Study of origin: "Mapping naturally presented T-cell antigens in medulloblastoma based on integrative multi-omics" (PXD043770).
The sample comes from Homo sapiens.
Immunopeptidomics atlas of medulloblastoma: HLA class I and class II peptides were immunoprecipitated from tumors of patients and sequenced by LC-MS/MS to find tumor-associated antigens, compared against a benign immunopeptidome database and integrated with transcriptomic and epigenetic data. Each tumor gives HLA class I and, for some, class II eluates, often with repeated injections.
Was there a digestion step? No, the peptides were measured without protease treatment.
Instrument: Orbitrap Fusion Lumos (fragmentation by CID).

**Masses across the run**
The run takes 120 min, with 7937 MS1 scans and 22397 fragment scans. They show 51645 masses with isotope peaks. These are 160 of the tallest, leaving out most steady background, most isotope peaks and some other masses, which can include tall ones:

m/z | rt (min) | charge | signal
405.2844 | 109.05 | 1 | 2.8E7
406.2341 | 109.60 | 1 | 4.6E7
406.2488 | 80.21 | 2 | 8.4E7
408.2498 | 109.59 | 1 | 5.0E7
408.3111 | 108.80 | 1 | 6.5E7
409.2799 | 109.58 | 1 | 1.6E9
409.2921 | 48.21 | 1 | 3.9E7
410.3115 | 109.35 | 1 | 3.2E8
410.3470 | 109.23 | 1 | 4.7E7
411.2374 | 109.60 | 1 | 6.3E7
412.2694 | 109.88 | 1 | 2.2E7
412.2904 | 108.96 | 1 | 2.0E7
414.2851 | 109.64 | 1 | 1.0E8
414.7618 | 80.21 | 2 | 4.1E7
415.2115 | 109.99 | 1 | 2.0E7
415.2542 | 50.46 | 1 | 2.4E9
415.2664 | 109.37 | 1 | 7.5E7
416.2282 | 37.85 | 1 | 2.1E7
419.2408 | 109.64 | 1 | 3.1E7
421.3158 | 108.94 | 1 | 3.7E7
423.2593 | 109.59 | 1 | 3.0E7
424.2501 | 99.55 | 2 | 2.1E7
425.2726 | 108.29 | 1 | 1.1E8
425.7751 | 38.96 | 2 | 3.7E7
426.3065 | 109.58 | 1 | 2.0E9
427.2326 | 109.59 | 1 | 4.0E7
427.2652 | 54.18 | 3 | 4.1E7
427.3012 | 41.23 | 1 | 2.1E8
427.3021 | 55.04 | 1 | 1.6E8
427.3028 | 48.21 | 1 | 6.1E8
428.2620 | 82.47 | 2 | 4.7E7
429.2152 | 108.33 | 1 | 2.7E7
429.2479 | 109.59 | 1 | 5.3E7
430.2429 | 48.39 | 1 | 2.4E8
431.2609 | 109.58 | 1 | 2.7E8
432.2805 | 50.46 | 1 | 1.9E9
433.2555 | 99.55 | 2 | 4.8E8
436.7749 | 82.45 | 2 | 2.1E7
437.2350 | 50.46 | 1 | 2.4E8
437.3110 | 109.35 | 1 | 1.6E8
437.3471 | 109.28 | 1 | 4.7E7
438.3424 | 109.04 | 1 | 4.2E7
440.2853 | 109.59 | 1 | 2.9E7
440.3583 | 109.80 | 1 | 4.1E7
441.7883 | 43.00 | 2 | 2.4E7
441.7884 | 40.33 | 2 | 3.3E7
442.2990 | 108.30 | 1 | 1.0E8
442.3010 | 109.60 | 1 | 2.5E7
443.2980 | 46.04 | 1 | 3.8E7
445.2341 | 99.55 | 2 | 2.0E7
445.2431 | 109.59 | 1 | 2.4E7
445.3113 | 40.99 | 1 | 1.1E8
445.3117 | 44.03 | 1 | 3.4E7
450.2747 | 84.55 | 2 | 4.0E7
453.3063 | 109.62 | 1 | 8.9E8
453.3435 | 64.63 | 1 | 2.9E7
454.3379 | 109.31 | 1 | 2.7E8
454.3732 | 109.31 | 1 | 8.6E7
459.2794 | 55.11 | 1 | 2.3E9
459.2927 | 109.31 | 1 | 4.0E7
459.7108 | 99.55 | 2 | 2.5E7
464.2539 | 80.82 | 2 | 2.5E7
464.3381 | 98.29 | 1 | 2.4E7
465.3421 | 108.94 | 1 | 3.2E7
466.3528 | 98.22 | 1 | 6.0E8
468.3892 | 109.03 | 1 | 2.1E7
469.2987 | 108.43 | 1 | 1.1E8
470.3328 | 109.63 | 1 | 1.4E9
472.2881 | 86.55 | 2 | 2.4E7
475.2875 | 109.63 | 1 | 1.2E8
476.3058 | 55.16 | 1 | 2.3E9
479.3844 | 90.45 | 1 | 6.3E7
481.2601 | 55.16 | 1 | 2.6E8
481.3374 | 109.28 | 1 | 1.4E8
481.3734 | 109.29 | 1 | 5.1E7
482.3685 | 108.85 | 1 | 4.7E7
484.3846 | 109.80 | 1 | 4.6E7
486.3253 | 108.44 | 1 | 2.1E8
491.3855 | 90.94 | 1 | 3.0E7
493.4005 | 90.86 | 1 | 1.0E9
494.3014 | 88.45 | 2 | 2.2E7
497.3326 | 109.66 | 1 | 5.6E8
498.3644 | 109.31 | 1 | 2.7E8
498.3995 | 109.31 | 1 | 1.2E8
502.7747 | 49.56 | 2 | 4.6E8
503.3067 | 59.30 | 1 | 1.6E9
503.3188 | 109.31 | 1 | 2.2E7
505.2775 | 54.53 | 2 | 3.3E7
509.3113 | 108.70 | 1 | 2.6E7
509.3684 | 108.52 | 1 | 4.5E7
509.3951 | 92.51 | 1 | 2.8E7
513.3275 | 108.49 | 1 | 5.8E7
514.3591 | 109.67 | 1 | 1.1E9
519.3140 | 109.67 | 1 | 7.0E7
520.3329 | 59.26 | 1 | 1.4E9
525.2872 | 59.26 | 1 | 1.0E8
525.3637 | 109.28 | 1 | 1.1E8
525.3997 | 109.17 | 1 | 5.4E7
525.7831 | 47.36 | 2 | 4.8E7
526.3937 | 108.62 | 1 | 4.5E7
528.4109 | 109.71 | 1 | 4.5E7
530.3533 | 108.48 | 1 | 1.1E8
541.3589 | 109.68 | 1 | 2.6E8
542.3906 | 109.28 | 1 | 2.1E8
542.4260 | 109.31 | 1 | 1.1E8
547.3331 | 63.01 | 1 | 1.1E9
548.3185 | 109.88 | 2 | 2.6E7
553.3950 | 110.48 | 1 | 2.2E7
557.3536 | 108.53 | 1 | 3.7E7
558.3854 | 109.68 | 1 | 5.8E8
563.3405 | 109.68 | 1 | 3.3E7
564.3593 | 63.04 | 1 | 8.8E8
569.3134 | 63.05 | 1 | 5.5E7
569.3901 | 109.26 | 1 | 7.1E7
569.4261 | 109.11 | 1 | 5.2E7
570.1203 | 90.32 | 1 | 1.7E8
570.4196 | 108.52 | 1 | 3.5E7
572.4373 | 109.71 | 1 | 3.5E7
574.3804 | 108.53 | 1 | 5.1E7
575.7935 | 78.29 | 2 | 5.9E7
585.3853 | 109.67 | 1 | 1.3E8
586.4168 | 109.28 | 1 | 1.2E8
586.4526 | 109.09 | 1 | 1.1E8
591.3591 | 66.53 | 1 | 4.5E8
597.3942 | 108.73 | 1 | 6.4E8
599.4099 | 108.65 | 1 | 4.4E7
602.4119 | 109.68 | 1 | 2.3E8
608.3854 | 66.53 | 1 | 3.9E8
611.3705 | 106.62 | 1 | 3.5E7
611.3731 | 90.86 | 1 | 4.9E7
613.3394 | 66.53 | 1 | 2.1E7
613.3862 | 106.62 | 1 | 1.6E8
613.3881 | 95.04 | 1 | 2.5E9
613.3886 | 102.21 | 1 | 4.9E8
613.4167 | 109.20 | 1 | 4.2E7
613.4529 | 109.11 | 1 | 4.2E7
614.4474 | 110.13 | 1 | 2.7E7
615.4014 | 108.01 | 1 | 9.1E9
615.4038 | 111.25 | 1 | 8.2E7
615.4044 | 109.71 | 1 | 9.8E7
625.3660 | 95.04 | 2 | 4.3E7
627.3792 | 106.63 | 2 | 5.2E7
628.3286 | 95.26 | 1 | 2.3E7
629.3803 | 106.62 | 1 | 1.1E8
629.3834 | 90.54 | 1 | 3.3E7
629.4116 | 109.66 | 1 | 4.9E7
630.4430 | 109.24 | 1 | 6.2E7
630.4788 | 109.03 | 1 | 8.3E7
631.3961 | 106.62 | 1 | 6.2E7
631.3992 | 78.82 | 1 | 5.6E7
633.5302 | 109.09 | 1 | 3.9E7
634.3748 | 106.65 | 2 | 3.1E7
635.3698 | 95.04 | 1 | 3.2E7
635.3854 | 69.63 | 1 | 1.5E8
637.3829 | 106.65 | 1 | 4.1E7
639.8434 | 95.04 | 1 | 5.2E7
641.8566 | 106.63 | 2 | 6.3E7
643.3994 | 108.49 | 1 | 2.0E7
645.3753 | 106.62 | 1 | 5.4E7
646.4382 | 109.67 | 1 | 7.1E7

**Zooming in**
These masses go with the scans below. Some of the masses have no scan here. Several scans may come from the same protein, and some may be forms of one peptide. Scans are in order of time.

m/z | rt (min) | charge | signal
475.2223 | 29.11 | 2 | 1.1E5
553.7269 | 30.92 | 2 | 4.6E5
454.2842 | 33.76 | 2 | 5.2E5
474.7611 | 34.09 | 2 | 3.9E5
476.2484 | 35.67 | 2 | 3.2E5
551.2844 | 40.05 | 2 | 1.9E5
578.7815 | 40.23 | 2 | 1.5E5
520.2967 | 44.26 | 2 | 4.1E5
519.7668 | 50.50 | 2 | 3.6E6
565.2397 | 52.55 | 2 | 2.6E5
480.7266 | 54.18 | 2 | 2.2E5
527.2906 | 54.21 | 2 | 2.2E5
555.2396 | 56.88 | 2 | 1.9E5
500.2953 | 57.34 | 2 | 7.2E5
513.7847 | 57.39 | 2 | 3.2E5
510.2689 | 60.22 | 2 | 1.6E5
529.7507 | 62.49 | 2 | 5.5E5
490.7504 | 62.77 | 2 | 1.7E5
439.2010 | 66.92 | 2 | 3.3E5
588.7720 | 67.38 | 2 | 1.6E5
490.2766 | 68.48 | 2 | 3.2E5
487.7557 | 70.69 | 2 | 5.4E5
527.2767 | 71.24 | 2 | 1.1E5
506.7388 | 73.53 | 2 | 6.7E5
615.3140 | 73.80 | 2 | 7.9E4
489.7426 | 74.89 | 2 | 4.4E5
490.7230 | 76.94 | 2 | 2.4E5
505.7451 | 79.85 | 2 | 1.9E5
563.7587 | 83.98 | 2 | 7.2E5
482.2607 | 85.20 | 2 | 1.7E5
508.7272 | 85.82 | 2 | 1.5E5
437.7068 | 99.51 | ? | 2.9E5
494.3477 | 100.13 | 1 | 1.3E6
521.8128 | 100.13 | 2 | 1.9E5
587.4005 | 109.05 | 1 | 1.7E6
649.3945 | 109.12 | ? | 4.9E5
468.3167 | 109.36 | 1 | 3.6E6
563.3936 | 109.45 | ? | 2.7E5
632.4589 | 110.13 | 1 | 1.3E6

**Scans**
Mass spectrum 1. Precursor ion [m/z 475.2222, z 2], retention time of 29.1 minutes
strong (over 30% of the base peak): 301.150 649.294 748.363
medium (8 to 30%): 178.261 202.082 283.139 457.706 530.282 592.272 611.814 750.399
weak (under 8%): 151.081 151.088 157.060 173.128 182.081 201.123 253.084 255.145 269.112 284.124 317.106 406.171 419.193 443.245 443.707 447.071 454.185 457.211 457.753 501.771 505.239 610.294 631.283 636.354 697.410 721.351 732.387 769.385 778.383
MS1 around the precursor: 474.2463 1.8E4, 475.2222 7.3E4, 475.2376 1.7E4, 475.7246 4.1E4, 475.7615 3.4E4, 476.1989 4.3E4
Assignment: NSVGSVHSY
Certainty: very high
Source protein: Forkhead box protein J3 (FOXJ3, Q9UPW0)
Identified fragments:
m/z 649.294: y6
m/z 748.363: y7
m/z 301.150: b3
m/z 283.139: b3-H2O
m/z 202.082: b2
m/z 592.272: y5
m/z 505.239: y4
m/z 406.171: y3
m/z 631.283: y6-H2O
m/z 284.124: b3-NH3
m/z 269.112: y2
m/z 182.081: y1

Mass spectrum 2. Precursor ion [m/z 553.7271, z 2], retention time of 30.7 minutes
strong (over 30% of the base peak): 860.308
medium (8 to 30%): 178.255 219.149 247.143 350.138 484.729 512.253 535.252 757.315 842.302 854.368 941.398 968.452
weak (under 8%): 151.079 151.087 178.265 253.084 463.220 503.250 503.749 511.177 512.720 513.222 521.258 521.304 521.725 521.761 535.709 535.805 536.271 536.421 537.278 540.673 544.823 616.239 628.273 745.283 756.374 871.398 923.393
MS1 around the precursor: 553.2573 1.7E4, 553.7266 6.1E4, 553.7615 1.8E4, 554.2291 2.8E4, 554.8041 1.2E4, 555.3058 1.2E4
Assignment: FVDEHEPSM[+15.9949]
Certainty: very high
Source protein: Nuclear factor interleukin-3-regulated protein (NFIL3, Q16649)
Identified fragments:
m/z 860.308: y7
m/z 219.149: a2
m/z 941.398: b8
m/z 757.315: b6
m/z 350.138: y3
m/z 842.302: y7-H2O
m/z 247.143: b2
m/z 854.368: b7
m/z 521.725: p-CH4SO(2+)
m/z 923.393: b8-H2O
m/z 745.283: y6
m/z 511.177: internal-DEHE
m/z 628.273: b5
m/z 616.239: y5
m/z 253.084: y2

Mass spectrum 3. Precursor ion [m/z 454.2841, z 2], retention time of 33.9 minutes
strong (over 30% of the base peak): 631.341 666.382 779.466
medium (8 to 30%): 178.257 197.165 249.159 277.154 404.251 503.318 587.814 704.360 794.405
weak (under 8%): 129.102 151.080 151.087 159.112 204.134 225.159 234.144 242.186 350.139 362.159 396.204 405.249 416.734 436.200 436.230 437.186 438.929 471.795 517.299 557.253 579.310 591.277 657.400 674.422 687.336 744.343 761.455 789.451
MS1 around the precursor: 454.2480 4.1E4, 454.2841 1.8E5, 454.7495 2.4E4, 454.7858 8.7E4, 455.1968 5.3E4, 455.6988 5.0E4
Assignment: KIYVGLSK
Certainty: very high
Source protein: SWI/SNF-related matrix-associated actin-dependent regulator of chromatin subfamily A member 5 (SMARCA5, O60264)
Identified fragments:
m/z 666.382: y6
m/z 779.466: y7
m/z 249.159: internal-IY-CO
m/z 277.154: internal-IY
m/z 503.318: y5
m/z 404.251: y4
m/z 225.159: b2-NH3
m/z 761.455: b7
m/z 129.102: y1-H2O
m/z 405.249: b3
m/z 234.144: y2
m/z 674.422: b6
m/z 242.186: b2
m/z 657.400: b6-NH3

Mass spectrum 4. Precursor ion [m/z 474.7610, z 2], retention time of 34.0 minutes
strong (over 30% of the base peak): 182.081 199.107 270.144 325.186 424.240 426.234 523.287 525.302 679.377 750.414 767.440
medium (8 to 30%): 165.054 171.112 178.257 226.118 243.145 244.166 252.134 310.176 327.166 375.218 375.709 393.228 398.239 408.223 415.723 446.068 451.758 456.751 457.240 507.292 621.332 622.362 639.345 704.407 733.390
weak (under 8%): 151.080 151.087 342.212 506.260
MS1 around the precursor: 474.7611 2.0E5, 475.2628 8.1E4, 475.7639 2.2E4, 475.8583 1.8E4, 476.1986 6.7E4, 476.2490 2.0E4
Assignment: TPAGVVNKY
Certainty: very high
Source protein: 7-dehydrocholesterol reductase (DHCR7, Q9UBM7)
Identified fragments:
m/z 750.414: y7
m/z 523.287: y4
m/z 424.240: y8(2+)
m/z 679.377: y6
m/z 767.440: b8
m/z 426.234: b5
m/z 525.302: b6
m/z 325.186: internal-PAGV
m/z 182.081: y1
m/z 270.144: b3
m/z 199.107: b2
m/z 408.223: b5-H2O
m/z 226.118: internal-PAG
m/z 375.218: b8-H2O(2+)
m/z 375.709: y7(2+)
m/z 252.134: b3-H2O
m/z 310.176: y2
m/z 621.332: b7-H2O
m/z 171.112: a2
m/z 327.166: b4
m/z 398.239: a5
m/z 507.292: b6-H2O
m/z 415.723: y8-NH3(2+)
m/z 243.145: internal-NK
m/z 639.345: b7
m/z 733.390: y7-NH3
m/z 342.212: internal-VNK
m/z 506.260: y4-NH3

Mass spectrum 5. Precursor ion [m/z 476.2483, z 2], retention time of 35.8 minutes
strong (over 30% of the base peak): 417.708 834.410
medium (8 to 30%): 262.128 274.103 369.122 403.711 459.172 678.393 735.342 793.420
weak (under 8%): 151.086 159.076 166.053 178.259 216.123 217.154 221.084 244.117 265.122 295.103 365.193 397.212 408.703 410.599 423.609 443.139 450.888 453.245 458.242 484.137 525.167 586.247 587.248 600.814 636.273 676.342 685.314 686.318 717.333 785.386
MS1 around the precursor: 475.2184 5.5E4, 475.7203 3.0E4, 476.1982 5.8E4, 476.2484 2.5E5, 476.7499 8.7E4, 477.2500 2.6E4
Assignment: SADPQHVVV
Certainty: very high
Source protein: Tensin-2 (TNS2, Q63HR2)
Identified fragments:
m/z 417.708: b8(2+)
m/z 834.410: b8
m/z 678.393: y6
m/z 793.420: y7
m/z 274.103: b3
m/z 735.342: b7
m/z 408.703: b8-H2O(2+)
m/z 397.212: y7(2+)
m/z 217.154: y2
m/z 636.273: b6
m/z 365.193: internal-QHV
m/z 717.333: b7-H2O
m/z 159.076: b2

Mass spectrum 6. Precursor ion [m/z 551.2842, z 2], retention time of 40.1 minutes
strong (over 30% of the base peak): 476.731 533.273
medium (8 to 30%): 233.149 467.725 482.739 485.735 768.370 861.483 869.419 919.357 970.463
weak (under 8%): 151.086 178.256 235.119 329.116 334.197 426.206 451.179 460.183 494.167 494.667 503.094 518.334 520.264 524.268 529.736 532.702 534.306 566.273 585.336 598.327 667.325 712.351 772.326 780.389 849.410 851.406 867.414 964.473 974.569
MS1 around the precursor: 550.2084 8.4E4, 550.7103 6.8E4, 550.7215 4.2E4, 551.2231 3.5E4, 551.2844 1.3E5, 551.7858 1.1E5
Assignment: RYVM[+15.9949]TTTTL
Certainty: very high
Source protein: Eukaryotic translation initiation factor 2 subunit 1 (EIF2S1, P05198)
Identified fragments:
m/z 476.731: b8-H2O(2+)
m/z 869.419: b7
m/z 768.370: b6
m/z 485.735: b8(2+)
m/z 233.149: y2
m/z 970.463: b8
m/z 334.197: y3
m/z 566.273: b4
m/z 426.206: b7-H2O(2+)
m/z 667.325: b5
m/z 851.406: b7-H2O

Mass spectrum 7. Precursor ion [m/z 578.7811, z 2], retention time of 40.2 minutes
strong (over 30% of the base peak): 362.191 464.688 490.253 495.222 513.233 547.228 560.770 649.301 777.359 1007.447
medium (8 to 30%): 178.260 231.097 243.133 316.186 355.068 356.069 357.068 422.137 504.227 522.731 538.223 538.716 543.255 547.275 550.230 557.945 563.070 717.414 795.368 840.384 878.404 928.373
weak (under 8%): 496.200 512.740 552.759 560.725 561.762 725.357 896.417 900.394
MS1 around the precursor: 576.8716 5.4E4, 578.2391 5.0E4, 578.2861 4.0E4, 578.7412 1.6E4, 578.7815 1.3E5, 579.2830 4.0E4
Assignment: EYM[+15.9949]KVQTEI
Certainty: very high
Source protein: Mitogen-activated protein kinase kinase kinase 7 (MAP3K7, O43318)
Identified fragments:
m/z 777.359: b6-H2O
m/z 1007.447: b8-H2O
m/z 362.191: y3
m/z 649.301: b5-H2O
m/z 490.253: y4
m/z 513.233: b8(2+)
m/z 504.227: b8-H2O(2+)
m/z 422.137: b3-H2O
m/z 231.097: internal-TE
m/z 878.404: b7-H2O
m/z 717.414: y6
m/z 550.230: b4-H2O
m/z 795.368: b6
m/z 243.133: y2-H2O
m/z 896.417: b7

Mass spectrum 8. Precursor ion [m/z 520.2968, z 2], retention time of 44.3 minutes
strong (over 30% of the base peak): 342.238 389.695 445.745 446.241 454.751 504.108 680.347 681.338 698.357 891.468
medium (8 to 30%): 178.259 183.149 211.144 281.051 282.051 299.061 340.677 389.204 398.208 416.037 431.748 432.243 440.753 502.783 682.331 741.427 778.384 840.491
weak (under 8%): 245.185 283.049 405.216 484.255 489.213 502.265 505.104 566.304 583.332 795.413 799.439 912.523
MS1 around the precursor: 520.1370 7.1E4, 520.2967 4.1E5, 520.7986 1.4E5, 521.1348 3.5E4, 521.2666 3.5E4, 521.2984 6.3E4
Assignment: QAVRQDPLL
Certainty: very high
Source protein: Sorting nexin-17 (SNX17, Q15036)
Identified fragments:
m/z 680.347: b6-H2O
m/z 454.751: b8(2+)
m/z 342.238: y3
m/z 389.695: b7-NH3(2+)
m/z 445.745: b8-H2O(2+)
m/z 891.468: b8-NH3
m/z 446.241: b8-NH3(2+)
m/z 698.357: b6
m/z 778.384: b7-NH3
m/z 340.677: b6-H2O(2+)
m/z 211.144: internal-PL
m/z 183.149: internal-PL-CO
m/z 389.204: b7-H2O(2+)
m/z 840.491: y7
m/z 741.427: y6
m/z 398.208: b7(2+)
m/z 583.332: b5
m/z 566.304: b5-NH3
m/z 245.185: y2
m/z 795.413: b7

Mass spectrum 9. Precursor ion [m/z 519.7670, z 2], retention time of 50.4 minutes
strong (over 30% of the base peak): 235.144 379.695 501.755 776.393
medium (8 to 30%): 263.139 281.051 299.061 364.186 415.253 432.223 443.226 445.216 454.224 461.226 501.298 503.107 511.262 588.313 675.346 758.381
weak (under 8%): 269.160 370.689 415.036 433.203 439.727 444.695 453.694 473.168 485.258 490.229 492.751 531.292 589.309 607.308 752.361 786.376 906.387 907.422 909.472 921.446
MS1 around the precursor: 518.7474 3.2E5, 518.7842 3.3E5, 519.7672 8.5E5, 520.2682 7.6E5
Assignment: VYTSGVYHI
Certainty: very high
Source protein: Tensin-2 (TNS2, Q63HR2)
Identified fragments:
m/z 776.393: y7
m/z 379.695: y7-H2O(2+)
m/z 235.144: a2
m/z 461.226: y8-H2O(2+)
m/z 263.139: b2
m/z 675.346: y6
m/z 588.313: y5
m/z 432.223: y3
m/z 445.216: b8-H2O(2+)
m/z 364.186: b3
m/z 758.381: y7-H2O
m/z 921.446: y8-H2O
m/z 531.292: y4
m/z 607.308: b6
m/z 433.203: b4-H2O
m/z 907.422: b8
m/z 490.229: b5-H2O
m/z 269.160: y2
m/z 752.361: b7-H2O

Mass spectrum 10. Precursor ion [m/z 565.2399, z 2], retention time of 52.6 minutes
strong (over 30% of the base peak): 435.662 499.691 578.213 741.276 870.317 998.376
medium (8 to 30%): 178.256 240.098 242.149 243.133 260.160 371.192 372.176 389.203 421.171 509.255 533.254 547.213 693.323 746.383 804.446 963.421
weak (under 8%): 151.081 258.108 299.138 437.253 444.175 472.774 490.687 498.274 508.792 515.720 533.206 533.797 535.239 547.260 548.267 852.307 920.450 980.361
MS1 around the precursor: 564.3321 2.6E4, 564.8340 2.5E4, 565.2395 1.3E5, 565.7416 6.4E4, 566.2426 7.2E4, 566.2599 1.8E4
Assignment: M[+15.9949]VSDEYEQL
Certainty: very high
Source protein: Ribosomal protein uL16-like (RPL10L, Q96L21) (or a close relative)
Identified fragments:
m/z 998.376: b8
m/z 870.317: b7
m/z 741.276: b6
m/z 578.213: b5
m/z 260.160: y2
m/z 389.203: y3
m/z 242.149: y2-H2O
m/z 243.133: y2-NH3
m/z 372.176: y3-NH3
m/z 421.171: internal-YEQ
m/z 240.098: internal-EQ-H2O
m/z 371.192: y3-H2O
m/z 535.239: y4-NH3
m/z 852.307: b7-H2O
m/z 980.361: b8-H2O
m/z 258.108: internal-EQ

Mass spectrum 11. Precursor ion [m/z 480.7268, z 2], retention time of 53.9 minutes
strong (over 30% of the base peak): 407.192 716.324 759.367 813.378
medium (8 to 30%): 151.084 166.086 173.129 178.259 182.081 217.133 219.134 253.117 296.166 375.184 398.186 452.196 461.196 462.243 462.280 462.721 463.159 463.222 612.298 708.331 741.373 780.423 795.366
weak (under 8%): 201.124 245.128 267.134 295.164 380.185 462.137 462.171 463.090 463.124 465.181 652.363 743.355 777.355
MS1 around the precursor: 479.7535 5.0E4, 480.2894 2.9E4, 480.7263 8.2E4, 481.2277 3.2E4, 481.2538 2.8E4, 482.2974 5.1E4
Assignment: FPDKGYSF
Certainty: very high
Source protein: Cytotoxic granule associated RNA binding protein TIA1 (TIA1, P31483)
Identified fragments:
m/z 407.192: y7(2+)
m/z 716.324: y6
m/z 813.378: y7
m/z 795.366: b7
m/z 708.331: b6
m/z 166.086: y1
m/z 253.117: y2
m/z 217.133: a2
m/z 398.186: b7(2+)
m/z 245.128: b2
m/z 777.355: b7-H2O

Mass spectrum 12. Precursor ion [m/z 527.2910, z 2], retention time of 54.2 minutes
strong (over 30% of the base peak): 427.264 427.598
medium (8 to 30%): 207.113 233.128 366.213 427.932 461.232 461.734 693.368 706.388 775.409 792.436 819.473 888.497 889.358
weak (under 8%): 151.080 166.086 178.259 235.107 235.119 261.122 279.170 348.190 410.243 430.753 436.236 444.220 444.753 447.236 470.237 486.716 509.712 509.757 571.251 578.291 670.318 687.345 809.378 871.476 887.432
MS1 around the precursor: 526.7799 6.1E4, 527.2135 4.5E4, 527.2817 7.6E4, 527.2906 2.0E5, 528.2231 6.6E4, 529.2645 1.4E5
Assignment: AYIKNGQLF
Certainty: very high
Source protein: PR domain zinc finger protein 8 (PRDM8, Q9NQV8)
Identified fragments:
m/z 819.473: y7
m/z 706.388: y6
m/z 207.113: a2
m/z 888.497: b8
m/z 775.409: b7
m/z 235.107: b2
m/z 348.190: b3
m/z 444.753: b8(2+)
m/z 410.243: y7(2+)
m/z 166.086: y1
m/z 279.170: y2
m/z 578.291: y5
m/z 436.236: b8-NH3(2+)
m/z 871.476: b8-NH3

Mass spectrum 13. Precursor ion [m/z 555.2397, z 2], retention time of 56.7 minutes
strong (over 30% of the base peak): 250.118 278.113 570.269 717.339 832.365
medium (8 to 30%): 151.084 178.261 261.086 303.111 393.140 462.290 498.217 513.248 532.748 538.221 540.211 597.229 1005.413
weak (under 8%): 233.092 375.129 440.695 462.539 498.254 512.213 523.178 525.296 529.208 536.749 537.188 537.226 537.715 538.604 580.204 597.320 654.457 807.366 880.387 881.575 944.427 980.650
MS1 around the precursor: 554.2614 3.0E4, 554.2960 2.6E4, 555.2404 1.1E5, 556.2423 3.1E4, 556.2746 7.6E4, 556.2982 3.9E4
Assignment: NYDFGPIHM[+15.9949]
Certainty: very high
Source protein: E3 ubiquitin-protein ligase RNF216 (RNF216, Q9NWF9)
Identified fragments:
m/z 832.365: y7
m/z 717.339: y6
m/z 570.269: y5
m/z 250.118: a2
m/z 278.113: b2
m/z 513.248: y4
m/z 393.140: b3
m/z 597.229: b5
m/z 540.211: b4
m/z 498.217: y8(2+)
m/z 303.111: y2
m/z 261.086: b2-NH3
m/z 375.129: b3-H2O
m/z 512.213: a4
m/z 944.427: b8
m/z 580.204: b5-NH3
m/z 523.178: b4-NH3
m/z 807.366: b7

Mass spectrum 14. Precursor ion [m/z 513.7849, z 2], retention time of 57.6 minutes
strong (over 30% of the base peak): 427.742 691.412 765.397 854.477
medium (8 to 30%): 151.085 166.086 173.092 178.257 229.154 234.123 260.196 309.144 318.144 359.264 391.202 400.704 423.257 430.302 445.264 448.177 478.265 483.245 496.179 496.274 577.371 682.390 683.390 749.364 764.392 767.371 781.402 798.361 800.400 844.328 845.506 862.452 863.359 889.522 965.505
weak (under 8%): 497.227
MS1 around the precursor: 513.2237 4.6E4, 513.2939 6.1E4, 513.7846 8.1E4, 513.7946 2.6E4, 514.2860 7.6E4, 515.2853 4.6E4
Assignment: ATYNFAVLK
Certainty: very high
Source protein: Myelin proteolipid protein (PLP1, P60201)
Identified fragments:
m/z 854.477: y7
m/z 427.742: y7(2+)
m/z 691.412: y6
m/z 260.196: y2
m/z 577.371: y5
m/z 173.092: b2
m/z 767.371: b7
m/z 359.264: y3
m/z 430.302: y4
m/z 862.452: b8-H2O
m/z 318.144: b3-H2O
m/z 478.265: y8(2+)
m/z 749.364: b7-H2O

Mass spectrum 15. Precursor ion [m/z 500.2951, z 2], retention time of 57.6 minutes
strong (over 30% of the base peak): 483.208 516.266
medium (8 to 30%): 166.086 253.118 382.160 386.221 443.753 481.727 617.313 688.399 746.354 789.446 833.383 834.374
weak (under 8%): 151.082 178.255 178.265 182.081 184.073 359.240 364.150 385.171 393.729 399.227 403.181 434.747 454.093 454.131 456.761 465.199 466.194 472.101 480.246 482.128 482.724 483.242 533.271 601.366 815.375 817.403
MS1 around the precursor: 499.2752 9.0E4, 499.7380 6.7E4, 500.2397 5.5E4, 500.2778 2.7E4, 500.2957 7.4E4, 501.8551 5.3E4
Assignment: LPTSLERAL
Certainty: very high
Source protein: N-formyl peptide receptor 2 (FPR2, P25090) (or a close relative)
Identified fragments:
m/z 443.753: y8(2+)
m/z 386.221: y7-H2O(2+)
m/z 789.446: y7
m/z 688.399: y6
m/z 601.366: y5
m/z 434.747: b8(2+)
m/z 359.240: y3
m/z 399.227: b4
Further peaks fit a co-eluting peptide: TATEITESF (2+), giving y1 166.086, y2 253.118, y3 382.160, b4 403.181, y4 483.208, b5 516.266, b6 617.313, b7 746.354, b8 833.383

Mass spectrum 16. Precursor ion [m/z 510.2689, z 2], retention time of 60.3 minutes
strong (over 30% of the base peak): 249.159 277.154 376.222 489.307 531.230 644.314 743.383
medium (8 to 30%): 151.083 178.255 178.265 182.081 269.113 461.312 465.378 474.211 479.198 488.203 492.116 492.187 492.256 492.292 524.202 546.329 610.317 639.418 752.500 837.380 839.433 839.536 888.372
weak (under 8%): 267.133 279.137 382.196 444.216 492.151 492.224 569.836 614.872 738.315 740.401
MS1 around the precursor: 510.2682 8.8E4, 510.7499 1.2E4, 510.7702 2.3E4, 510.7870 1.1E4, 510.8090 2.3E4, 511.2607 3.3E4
Assignment: LYVIGGNHF
Certainty: very high
Source protein: Kelch-like protein 9 (KLHL9, Q9P2J3) (or a close relative)
Identified fragments:
m/z 743.383: y7
m/z 531.230: y5
m/z 644.314: y6
m/z 376.222: b3
m/z 277.154: b2
m/z 249.159: a2
m/z 489.307: b4
m/z 474.211: y4
m/z 461.312: a4
m/z 546.329: b5
Further peaks fit a co-eluting peptide: KVANIILSY (2+), giving y1 182.081, y2 269.113, y3 382.196, b6 639.418, b7 752.500, b8 839.536

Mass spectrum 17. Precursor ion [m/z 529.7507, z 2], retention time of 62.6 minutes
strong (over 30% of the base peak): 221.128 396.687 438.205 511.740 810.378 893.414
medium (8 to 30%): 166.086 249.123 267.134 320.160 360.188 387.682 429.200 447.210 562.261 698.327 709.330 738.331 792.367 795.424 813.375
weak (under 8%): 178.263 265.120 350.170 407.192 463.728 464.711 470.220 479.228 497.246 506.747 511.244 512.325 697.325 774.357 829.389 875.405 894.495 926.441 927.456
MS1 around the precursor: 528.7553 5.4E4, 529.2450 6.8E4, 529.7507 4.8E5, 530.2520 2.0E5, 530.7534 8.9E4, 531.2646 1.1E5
Assignment: TFTFSHATF
Certainty: very high
Source protein: Zinc finger protein RFP (TRIM27, P14373)
Identified fragments:
m/z 810.378: y7
m/z 893.414: b8
m/z 221.128: a2
m/z 396.687: b7(2+)
m/z 438.205: b8-H2O(2+)
m/z 249.123: b2
m/z 792.367: b7
m/z 709.330: y6
m/z 320.160: y3-H2O
m/z 447.210: b8(2+)
m/z 166.086: y1
m/z 387.682: b7-H2O(2+)
m/z 562.261: y5
m/z 267.134: y2
m/z 875.405: b8-H2O
m/z 774.357: b7-H2O
m/z 350.170: b3
m/z 479.228: y8(2+)
m/z 470.220: y8-H2O(2+)

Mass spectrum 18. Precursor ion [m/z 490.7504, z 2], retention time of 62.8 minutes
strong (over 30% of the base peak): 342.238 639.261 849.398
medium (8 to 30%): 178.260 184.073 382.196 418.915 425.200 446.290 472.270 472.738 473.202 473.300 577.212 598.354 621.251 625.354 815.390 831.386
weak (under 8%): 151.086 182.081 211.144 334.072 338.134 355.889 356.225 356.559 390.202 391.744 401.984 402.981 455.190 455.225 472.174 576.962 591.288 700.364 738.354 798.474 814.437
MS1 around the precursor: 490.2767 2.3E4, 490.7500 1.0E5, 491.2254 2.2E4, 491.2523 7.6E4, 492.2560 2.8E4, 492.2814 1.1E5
Assignment: EPEPGEPLL
Certainty: high
Source protein: Selenocysteine-specific elongation factor (EEFSEC, P57772)
Identified fragments:
m/z 849.398: b8
m/z 342.238: y3
m/z 639.261: b6
m/z 621.251: b6-H2O
m/z 831.386: b8-H2O
m/z 625.354: y6
m/z 338.134: b3-H2O
m/z 211.144: internal-PL

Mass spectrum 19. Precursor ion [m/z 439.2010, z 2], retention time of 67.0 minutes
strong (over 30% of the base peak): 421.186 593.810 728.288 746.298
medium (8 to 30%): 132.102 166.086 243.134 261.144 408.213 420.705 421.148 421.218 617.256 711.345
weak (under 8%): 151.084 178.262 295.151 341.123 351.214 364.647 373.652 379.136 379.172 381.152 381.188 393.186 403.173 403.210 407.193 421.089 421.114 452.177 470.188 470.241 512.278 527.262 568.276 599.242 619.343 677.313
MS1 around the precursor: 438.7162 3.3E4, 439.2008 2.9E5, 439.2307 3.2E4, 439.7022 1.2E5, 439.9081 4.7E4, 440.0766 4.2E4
Assignment: EAGPDFEL
Certainty: high
Next best: PQEDFEL, very low
Another sequence also explains some of the peaks.
Source protein: Rhotekin (RTKN, Q9BST9)
Identified fragments under the best match:
m/z 746.298: b7
m/z 728.288: b7-H2O
m/z 617.256: b6
m/z 243.134: y2-H2O
m/z 132.102: y1
m/z 261.144: y2
m/z 408.213: y3
m/z 599.242: b6-H2O
m/z 452.177: b5-H2O
m/z 470.188: b5
m/z 677.313: y6

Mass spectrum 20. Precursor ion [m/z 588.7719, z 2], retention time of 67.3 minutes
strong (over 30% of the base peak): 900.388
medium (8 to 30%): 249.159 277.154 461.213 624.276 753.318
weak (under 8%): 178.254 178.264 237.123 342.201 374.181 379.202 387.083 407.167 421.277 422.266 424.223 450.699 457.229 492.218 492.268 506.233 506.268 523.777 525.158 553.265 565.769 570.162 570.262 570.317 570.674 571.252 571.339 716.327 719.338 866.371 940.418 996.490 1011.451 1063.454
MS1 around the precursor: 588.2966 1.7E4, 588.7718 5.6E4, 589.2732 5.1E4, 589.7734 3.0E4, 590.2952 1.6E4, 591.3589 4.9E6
Assignment: IYFEYSHAF
Certainty: very high
Source protein: DNA mismatch repair protein Msh3 (MSH3, P20585)
Identified fragments:
m/z 900.388: y7
m/z 249.159: a2
m/z 277.154: b2
m/z 753.318: y6
m/z 624.276: y5
m/z 461.213: y4
m/z 553.265: b4
m/z 1011.451: b8
m/z 374.181: y3
m/z 450.699: y7(2+)
m/z 424.223: b3
m/z 1063.454: y8
m/z 716.327: b5
m/z 940.418: b7
m/z 506.233: b8(2+)
m/z 237.123: y2

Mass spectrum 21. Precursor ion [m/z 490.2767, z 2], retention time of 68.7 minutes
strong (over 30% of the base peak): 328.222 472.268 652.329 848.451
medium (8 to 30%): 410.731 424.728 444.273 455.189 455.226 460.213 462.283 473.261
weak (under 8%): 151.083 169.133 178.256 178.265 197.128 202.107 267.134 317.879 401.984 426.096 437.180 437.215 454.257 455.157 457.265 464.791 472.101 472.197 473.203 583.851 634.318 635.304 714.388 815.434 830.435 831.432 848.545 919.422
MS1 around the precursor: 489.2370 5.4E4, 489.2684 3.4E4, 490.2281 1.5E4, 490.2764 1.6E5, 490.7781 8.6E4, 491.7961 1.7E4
Assignment: no confident match

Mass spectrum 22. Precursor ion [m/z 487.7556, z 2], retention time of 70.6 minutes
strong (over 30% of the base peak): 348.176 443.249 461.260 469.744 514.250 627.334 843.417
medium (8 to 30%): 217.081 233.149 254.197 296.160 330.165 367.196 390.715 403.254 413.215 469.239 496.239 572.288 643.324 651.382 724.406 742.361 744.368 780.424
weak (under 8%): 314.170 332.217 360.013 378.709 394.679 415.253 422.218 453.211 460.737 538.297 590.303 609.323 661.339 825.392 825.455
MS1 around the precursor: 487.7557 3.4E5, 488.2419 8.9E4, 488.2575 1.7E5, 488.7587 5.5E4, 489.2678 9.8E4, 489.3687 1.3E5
Assignment: EAIAELDTL
Certainty: very high
Source protein: 14-3-3 protein beta/alpha (YWHAB, P31946) (or a close relative)
Identified fragments:
m/z 627.334: b6
m/z 514.250: b5
m/z 348.176: y3
m/z 461.260: y4
m/z 443.249: y4-H2O
m/z 572.288: y5-H2O
m/z 643.324: y6-H2O
m/z 742.361: b7
m/z 496.239: b5-H2O
m/z 330.165: y3-H2O
m/z 233.149: y2
m/z 217.081: internal-DT
m/z 367.196: b4-H2O
m/z 296.160: b3-H2O
m/z 609.323: b6-H2O
m/z 314.170: b3
m/z 661.339: y6
m/z 825.392: b8-H2O
m/z 590.303: y5

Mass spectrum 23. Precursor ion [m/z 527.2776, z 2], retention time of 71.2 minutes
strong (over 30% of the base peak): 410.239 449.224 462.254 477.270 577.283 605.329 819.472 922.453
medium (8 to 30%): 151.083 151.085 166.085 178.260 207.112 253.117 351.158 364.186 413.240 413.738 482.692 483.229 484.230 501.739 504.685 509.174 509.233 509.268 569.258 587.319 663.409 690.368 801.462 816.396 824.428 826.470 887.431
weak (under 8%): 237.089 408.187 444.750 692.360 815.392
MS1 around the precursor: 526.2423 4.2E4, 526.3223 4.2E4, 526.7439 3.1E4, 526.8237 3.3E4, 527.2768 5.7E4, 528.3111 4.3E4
Assignment: SYLLQSTEL
Certainty: very high
Source protein: Ras and Rab interactor 3 (RIN3, Q8TB24)
Identified fragments:
m/z 449.224: y4
m/z 605.329: b5
m/z 477.270: b4
m/z 577.283: y5
m/z 922.453: b8
m/z 690.368: y6
m/z 364.186: b3
m/z 587.319: b5-H2O
m/z 692.360: b6

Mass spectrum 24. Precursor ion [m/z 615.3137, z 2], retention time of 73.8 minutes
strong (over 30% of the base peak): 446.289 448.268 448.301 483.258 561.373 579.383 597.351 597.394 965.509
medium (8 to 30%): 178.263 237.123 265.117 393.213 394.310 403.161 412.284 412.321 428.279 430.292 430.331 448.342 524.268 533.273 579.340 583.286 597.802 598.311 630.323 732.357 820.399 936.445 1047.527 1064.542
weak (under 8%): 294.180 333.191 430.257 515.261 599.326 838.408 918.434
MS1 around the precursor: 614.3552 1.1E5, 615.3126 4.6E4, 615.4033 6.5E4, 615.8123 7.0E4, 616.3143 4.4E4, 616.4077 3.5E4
Assignment: TYPQLEGFKF
Certainty: high
Source protein: WD repeat- and FYVE domain-containing protein 4 (WDFY4, Q6ZS81)
Identified fragments:
m/z 483.258: y8(2+)
m/z 965.509: y8
m/z 237.123: a2
m/z 936.445: b8
m/z 732.357: b6
m/z 265.117: b2
m/z 1064.542: b9
m/z 918.434: b8-H2O
m/z 294.180: y2
m/z 333.191: internal-GFK

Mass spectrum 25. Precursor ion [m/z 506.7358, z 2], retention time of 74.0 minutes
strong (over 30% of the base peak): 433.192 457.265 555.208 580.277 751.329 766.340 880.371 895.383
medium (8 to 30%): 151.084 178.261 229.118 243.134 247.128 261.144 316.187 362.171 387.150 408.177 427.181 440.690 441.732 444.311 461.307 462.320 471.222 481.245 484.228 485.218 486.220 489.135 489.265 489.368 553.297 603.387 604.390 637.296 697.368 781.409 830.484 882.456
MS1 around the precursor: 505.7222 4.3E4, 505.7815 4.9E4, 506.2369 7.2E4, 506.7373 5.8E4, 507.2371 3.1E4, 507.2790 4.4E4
Assignment: VFDFAGEEV
Certainty: very high
Source protein: Craniofacial development protein 1 (CFDP1, Q9UEE9)
Identified fragments:
m/z 895.383: b8
m/z 580.277: b5
m/z 433.192: y4
m/z 766.340: b7
m/z 362.171: b3
m/z 229.118: y2-H2O
m/z 637.296: b6
m/z 486.220: y5-H2O
m/z 247.128: y2
m/z 387.150: internal-AGEE
Further peaks fit a co-eluting peptide: YFDEPVEL (2+), giving y2 261.144, y4 457.265, b4 555.208, b6 751.329, b7 880.371

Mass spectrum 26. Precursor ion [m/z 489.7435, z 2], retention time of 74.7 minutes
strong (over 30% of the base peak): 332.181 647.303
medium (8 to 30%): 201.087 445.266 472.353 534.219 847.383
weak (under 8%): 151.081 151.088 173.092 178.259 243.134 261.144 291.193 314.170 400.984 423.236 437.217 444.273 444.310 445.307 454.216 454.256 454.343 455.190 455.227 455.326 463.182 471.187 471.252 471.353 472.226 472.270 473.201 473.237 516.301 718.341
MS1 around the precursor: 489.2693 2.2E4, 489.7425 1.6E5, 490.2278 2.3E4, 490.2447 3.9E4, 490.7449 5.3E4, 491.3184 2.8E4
Assignment: AFDEAIAEL
Certainty: very high
Source protein: 14-3-3 protein beta/alpha (YWHAB, P31946) (or a close relative)
Identified fragments:
m/z 647.303: b6
m/z 332.181: y3
m/z 847.383: b8
m/z 201.087: internal-EA
m/z 534.219: b5
m/z 445.266: y4
m/z 718.341: b7
m/z 243.134: y2-H2O
m/z 516.301: y5
m/z 173.092: internal-EA-CO
m/z 261.144: y2
m/z 463.182: b4
m/z 314.170: y3-H2O

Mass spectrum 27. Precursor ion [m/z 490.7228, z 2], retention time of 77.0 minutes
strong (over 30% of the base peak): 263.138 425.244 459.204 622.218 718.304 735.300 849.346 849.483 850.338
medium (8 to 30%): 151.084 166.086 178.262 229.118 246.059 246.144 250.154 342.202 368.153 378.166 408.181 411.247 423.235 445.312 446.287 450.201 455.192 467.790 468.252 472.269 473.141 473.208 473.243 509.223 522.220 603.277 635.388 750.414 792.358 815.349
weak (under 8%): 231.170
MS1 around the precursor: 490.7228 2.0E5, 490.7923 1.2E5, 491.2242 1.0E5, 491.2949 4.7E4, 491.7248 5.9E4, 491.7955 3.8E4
Assignment: DPFVGSDPF
Certainty: moderate
Next best: DPFKDDPF, very low
Another sequence also explains some of the peaks.
Source protein: Epidermal growth factor receptor substrate 15 (EPS15, P42566), if the peptide is right
Identified fragments under the best match:
m/z 718.304: b7
m/z 263.138: y2
m/z 815.349: b8
m/z 378.166: y3
m/z 603.277: b6
m/z 522.220: y5
m/z 166.086: y1

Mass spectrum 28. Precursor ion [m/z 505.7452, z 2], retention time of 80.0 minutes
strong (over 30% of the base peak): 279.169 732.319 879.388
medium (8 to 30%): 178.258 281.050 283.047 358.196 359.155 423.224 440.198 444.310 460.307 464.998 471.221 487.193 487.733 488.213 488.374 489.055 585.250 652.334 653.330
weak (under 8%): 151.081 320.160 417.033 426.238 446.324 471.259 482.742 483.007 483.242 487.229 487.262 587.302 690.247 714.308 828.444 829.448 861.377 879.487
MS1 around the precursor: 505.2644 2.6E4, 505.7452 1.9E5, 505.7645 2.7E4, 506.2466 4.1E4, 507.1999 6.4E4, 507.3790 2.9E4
Assignment: SPSSPEFFL
Certainty: very high
Source protein: Transcription factor MafB (MAFB, Q9Y5Q3)
Identified fragments:
m/z 879.388: b8
m/z 732.319: b7
m/z 279.169: y2
m/z 652.334: y5
m/z 585.250: b6
m/z 359.155: b4
m/z 426.238: y3
m/z 714.308: b7-H2O
m/z 861.377: b8-H2O

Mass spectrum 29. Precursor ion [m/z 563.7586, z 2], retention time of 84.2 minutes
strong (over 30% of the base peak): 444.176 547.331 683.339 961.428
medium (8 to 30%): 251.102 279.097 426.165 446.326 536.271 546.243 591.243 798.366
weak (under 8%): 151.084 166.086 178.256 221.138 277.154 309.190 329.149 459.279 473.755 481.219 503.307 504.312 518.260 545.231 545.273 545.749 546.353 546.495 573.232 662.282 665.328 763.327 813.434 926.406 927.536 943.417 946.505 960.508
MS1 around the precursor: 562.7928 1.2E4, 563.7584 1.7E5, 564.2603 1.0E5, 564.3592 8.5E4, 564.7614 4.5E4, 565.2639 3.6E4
Assignment: IYSTAFDYF
Certainty: very high
Source protein: Phosphatidylinositol 4-kinase alpha (PI4KA, P42356) (or a close relative)
Identified fragments:
m/z 683.339: b6
m/z 444.176: y3
m/z 961.428: b8
m/z 536.271: b5
m/z 591.243: y4
m/z 279.097: internal-DY
m/z 798.366: b7
m/z 251.102: internal-YS
m/z 426.165: y3-H2O
m/z 329.149: y2
m/z 665.328: b6-H2O
m/z 166.086: y1
m/z 943.417: b8-H2O
m/z 662.282: y5
m/z 573.232: y4-H2O
m/z 763.327: y6
m/z 518.260: b5-H2O
m/z 277.154: b2

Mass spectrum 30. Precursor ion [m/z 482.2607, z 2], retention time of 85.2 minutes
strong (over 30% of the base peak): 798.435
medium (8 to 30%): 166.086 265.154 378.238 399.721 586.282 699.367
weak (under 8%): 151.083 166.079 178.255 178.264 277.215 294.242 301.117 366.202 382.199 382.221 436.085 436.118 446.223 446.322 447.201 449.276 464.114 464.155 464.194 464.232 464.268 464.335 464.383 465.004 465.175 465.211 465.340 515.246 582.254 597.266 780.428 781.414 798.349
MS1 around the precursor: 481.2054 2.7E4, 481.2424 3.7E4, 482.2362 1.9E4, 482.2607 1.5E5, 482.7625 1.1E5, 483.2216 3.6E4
Assignment: NADTLALVF
Certainty: high
Source protein: Proliferating cell nuclear antigen (PCNA, P12004)
Identified fragments:
m/z 798.435: b8
m/z 166.086: y1
m/z 699.367: b7
m/z 586.282: b6
m/z 265.154: y2
m/z 378.238: y3
m/z 781.414: b8-NH3
m/z 449.276: y4
m/z 515.246: b5
m/z 780.428: b8-H2O
m/z 301.117: b3

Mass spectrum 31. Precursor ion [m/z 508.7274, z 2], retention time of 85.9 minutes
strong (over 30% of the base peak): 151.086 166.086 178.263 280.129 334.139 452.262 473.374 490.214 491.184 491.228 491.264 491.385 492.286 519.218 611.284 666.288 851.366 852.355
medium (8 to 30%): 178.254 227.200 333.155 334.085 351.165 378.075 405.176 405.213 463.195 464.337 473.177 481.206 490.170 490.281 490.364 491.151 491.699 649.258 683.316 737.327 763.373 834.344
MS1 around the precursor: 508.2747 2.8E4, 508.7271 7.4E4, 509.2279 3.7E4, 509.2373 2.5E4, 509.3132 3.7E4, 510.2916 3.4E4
Assignment: DAFANFANF
Certainty: very high
Source protein: Clathrin interactor 1 (CLINT1, Q14677)
Identified fragments:
m/z 851.366: b8
m/z 519.218: b5
m/z 280.129: y2
m/z 166.086: y1
m/z 666.288: b6
m/z 334.139: b3
m/z 351.165: y3
m/z 405.176: b4
m/z 737.327: b7
m/z 333.155: y3-H2O
m/z 834.344: b8-NH3
m/z 649.258: b6-NH3
m/z 481.206: y4-NH3
m/z 683.316: y6

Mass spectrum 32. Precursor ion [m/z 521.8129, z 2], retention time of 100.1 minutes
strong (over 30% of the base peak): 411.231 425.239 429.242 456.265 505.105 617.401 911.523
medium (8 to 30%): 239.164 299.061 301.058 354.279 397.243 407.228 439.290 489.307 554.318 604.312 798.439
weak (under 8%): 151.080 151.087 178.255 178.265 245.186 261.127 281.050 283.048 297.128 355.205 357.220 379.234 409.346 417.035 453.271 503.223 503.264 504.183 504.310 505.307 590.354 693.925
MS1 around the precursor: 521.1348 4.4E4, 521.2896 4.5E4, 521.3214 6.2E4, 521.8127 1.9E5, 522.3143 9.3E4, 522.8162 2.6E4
Assignment: IPEITPFLL
Certainty: moderate
Next best: IPEITPFLI, very low
The sequence fits with Ile and with Leu.
Source protein: Sodium/potassium-transporting ATPase subunit alpha-2 (ATP1A2, P50993) (or a close relative)
Identified fragments under the best match:
m/z 911.523: b8
m/z 554.318: b5
m/z 489.307: y4
m/z 798.439: b7
m/z 453.271: b4
m/z 590.354: y5
m/z 245.186: y2

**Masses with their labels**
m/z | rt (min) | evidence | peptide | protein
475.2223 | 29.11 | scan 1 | NSVGSVHSY | FOXJ3
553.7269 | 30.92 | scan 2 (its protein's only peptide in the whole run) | FVDEHEPSM[+15.9949] | NFIL3 (rests on one peptide)
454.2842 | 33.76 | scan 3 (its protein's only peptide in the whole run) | KIYVGLSK | SMARCA5 (rests on one peptide)
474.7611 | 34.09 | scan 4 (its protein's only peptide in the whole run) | TPAGVVNKY | DHCR7 (rests on one peptide)
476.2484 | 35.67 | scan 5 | SADPQHVVV | TNS2
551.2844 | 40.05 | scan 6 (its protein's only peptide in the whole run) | RYVM[+15.9949]TTTTL | EIF2S1 (rests on one peptide)
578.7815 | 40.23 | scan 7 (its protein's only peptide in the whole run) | EYM[+15.9949]KVQTEI | MAP3K7 (rests on one peptide)
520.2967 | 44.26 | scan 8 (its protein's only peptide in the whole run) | QAVRQDPLL | SNX17 (rests on one peptide)
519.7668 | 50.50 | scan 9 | VYTSGVYHI | TNS2
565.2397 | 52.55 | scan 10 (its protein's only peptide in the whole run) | M[+15.9949]VSDEYEQL | RPL10L (or a close relative) (rests on one peptide)
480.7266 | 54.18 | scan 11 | FPDKGYSF | TIA1
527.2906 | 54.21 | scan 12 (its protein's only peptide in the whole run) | AYIKNGQLF | PRDM8 (rests on one peptide)
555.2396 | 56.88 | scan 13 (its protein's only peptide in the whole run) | NYDFGPIHM[+15.9949] | RNF216 (rests on one peptide)
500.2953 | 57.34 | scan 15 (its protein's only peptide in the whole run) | LPTSLERAL | FPR2 (or a close relative) (rests on one peptide)
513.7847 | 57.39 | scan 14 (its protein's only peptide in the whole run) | ATYNFAVLK | PLP1 (rests on one peptide)
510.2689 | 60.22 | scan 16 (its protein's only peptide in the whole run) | LYVIGGNHF | KLHL9 (or a close relative) (rests on one peptide)
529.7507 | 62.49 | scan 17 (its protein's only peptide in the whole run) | TFTFSHATF | TRIM27 (rests on one peptide)
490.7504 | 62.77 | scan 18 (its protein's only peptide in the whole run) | EPEPGEPLL | EEFSEC (rests on one peptide)
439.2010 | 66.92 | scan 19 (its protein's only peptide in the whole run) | EAGPDFEL | RTKN (rests on one peptide)
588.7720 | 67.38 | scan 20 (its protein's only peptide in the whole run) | IYFEYSHAF | MSH3 (rests on one peptide)
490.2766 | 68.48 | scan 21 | not assigned | -
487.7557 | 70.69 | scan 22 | EAIAELDTL | YWHAB (or a close relative)
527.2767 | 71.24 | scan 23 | SYLLQSTEL | RIN3
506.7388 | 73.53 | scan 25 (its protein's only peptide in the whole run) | VFDFAGEEV | CFDP1 (rests on one peptide)
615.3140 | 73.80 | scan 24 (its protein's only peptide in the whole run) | TYPQLEGFKF | WDFY4 (rests on one peptide)
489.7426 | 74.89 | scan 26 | AFDEAIAEL | YWHAB (or a close relative)
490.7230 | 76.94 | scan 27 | DPFVGSDPF (uncertain) | EPS15, if the peptide is right
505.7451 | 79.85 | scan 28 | SPSSPEFFL | MAFB
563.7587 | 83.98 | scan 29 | IYSTAFDYF | PI4KA (or a close relative)
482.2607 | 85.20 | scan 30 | NADTLALVF | PCNA
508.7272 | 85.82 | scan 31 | DAFANFANF | CLINT1
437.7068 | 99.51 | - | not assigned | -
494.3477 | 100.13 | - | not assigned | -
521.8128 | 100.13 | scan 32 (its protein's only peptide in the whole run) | IPEITPFLL (I or L uncertain) | ATP1A2 (or a close relative) (rests on one peptide)
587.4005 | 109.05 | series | likely a PEG-type polymer or detergent, in a series with steps of C2H4O | -
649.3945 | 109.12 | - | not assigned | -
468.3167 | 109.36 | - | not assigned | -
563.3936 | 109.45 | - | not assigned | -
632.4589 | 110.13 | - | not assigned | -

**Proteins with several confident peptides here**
- Scans 5 and 9: 2 peptides of Tensin-2 (TNS2, Q63HR2). These scans cover residues 220-228 and 334-342 of its 1409 residues.
- Scans 22 and 26: 2 peptides of 14-3-3 protein beta/alpha (YWHAB, P31946). These scans cover residues 197-208 of its 246 residues. Each could also come from a close relative.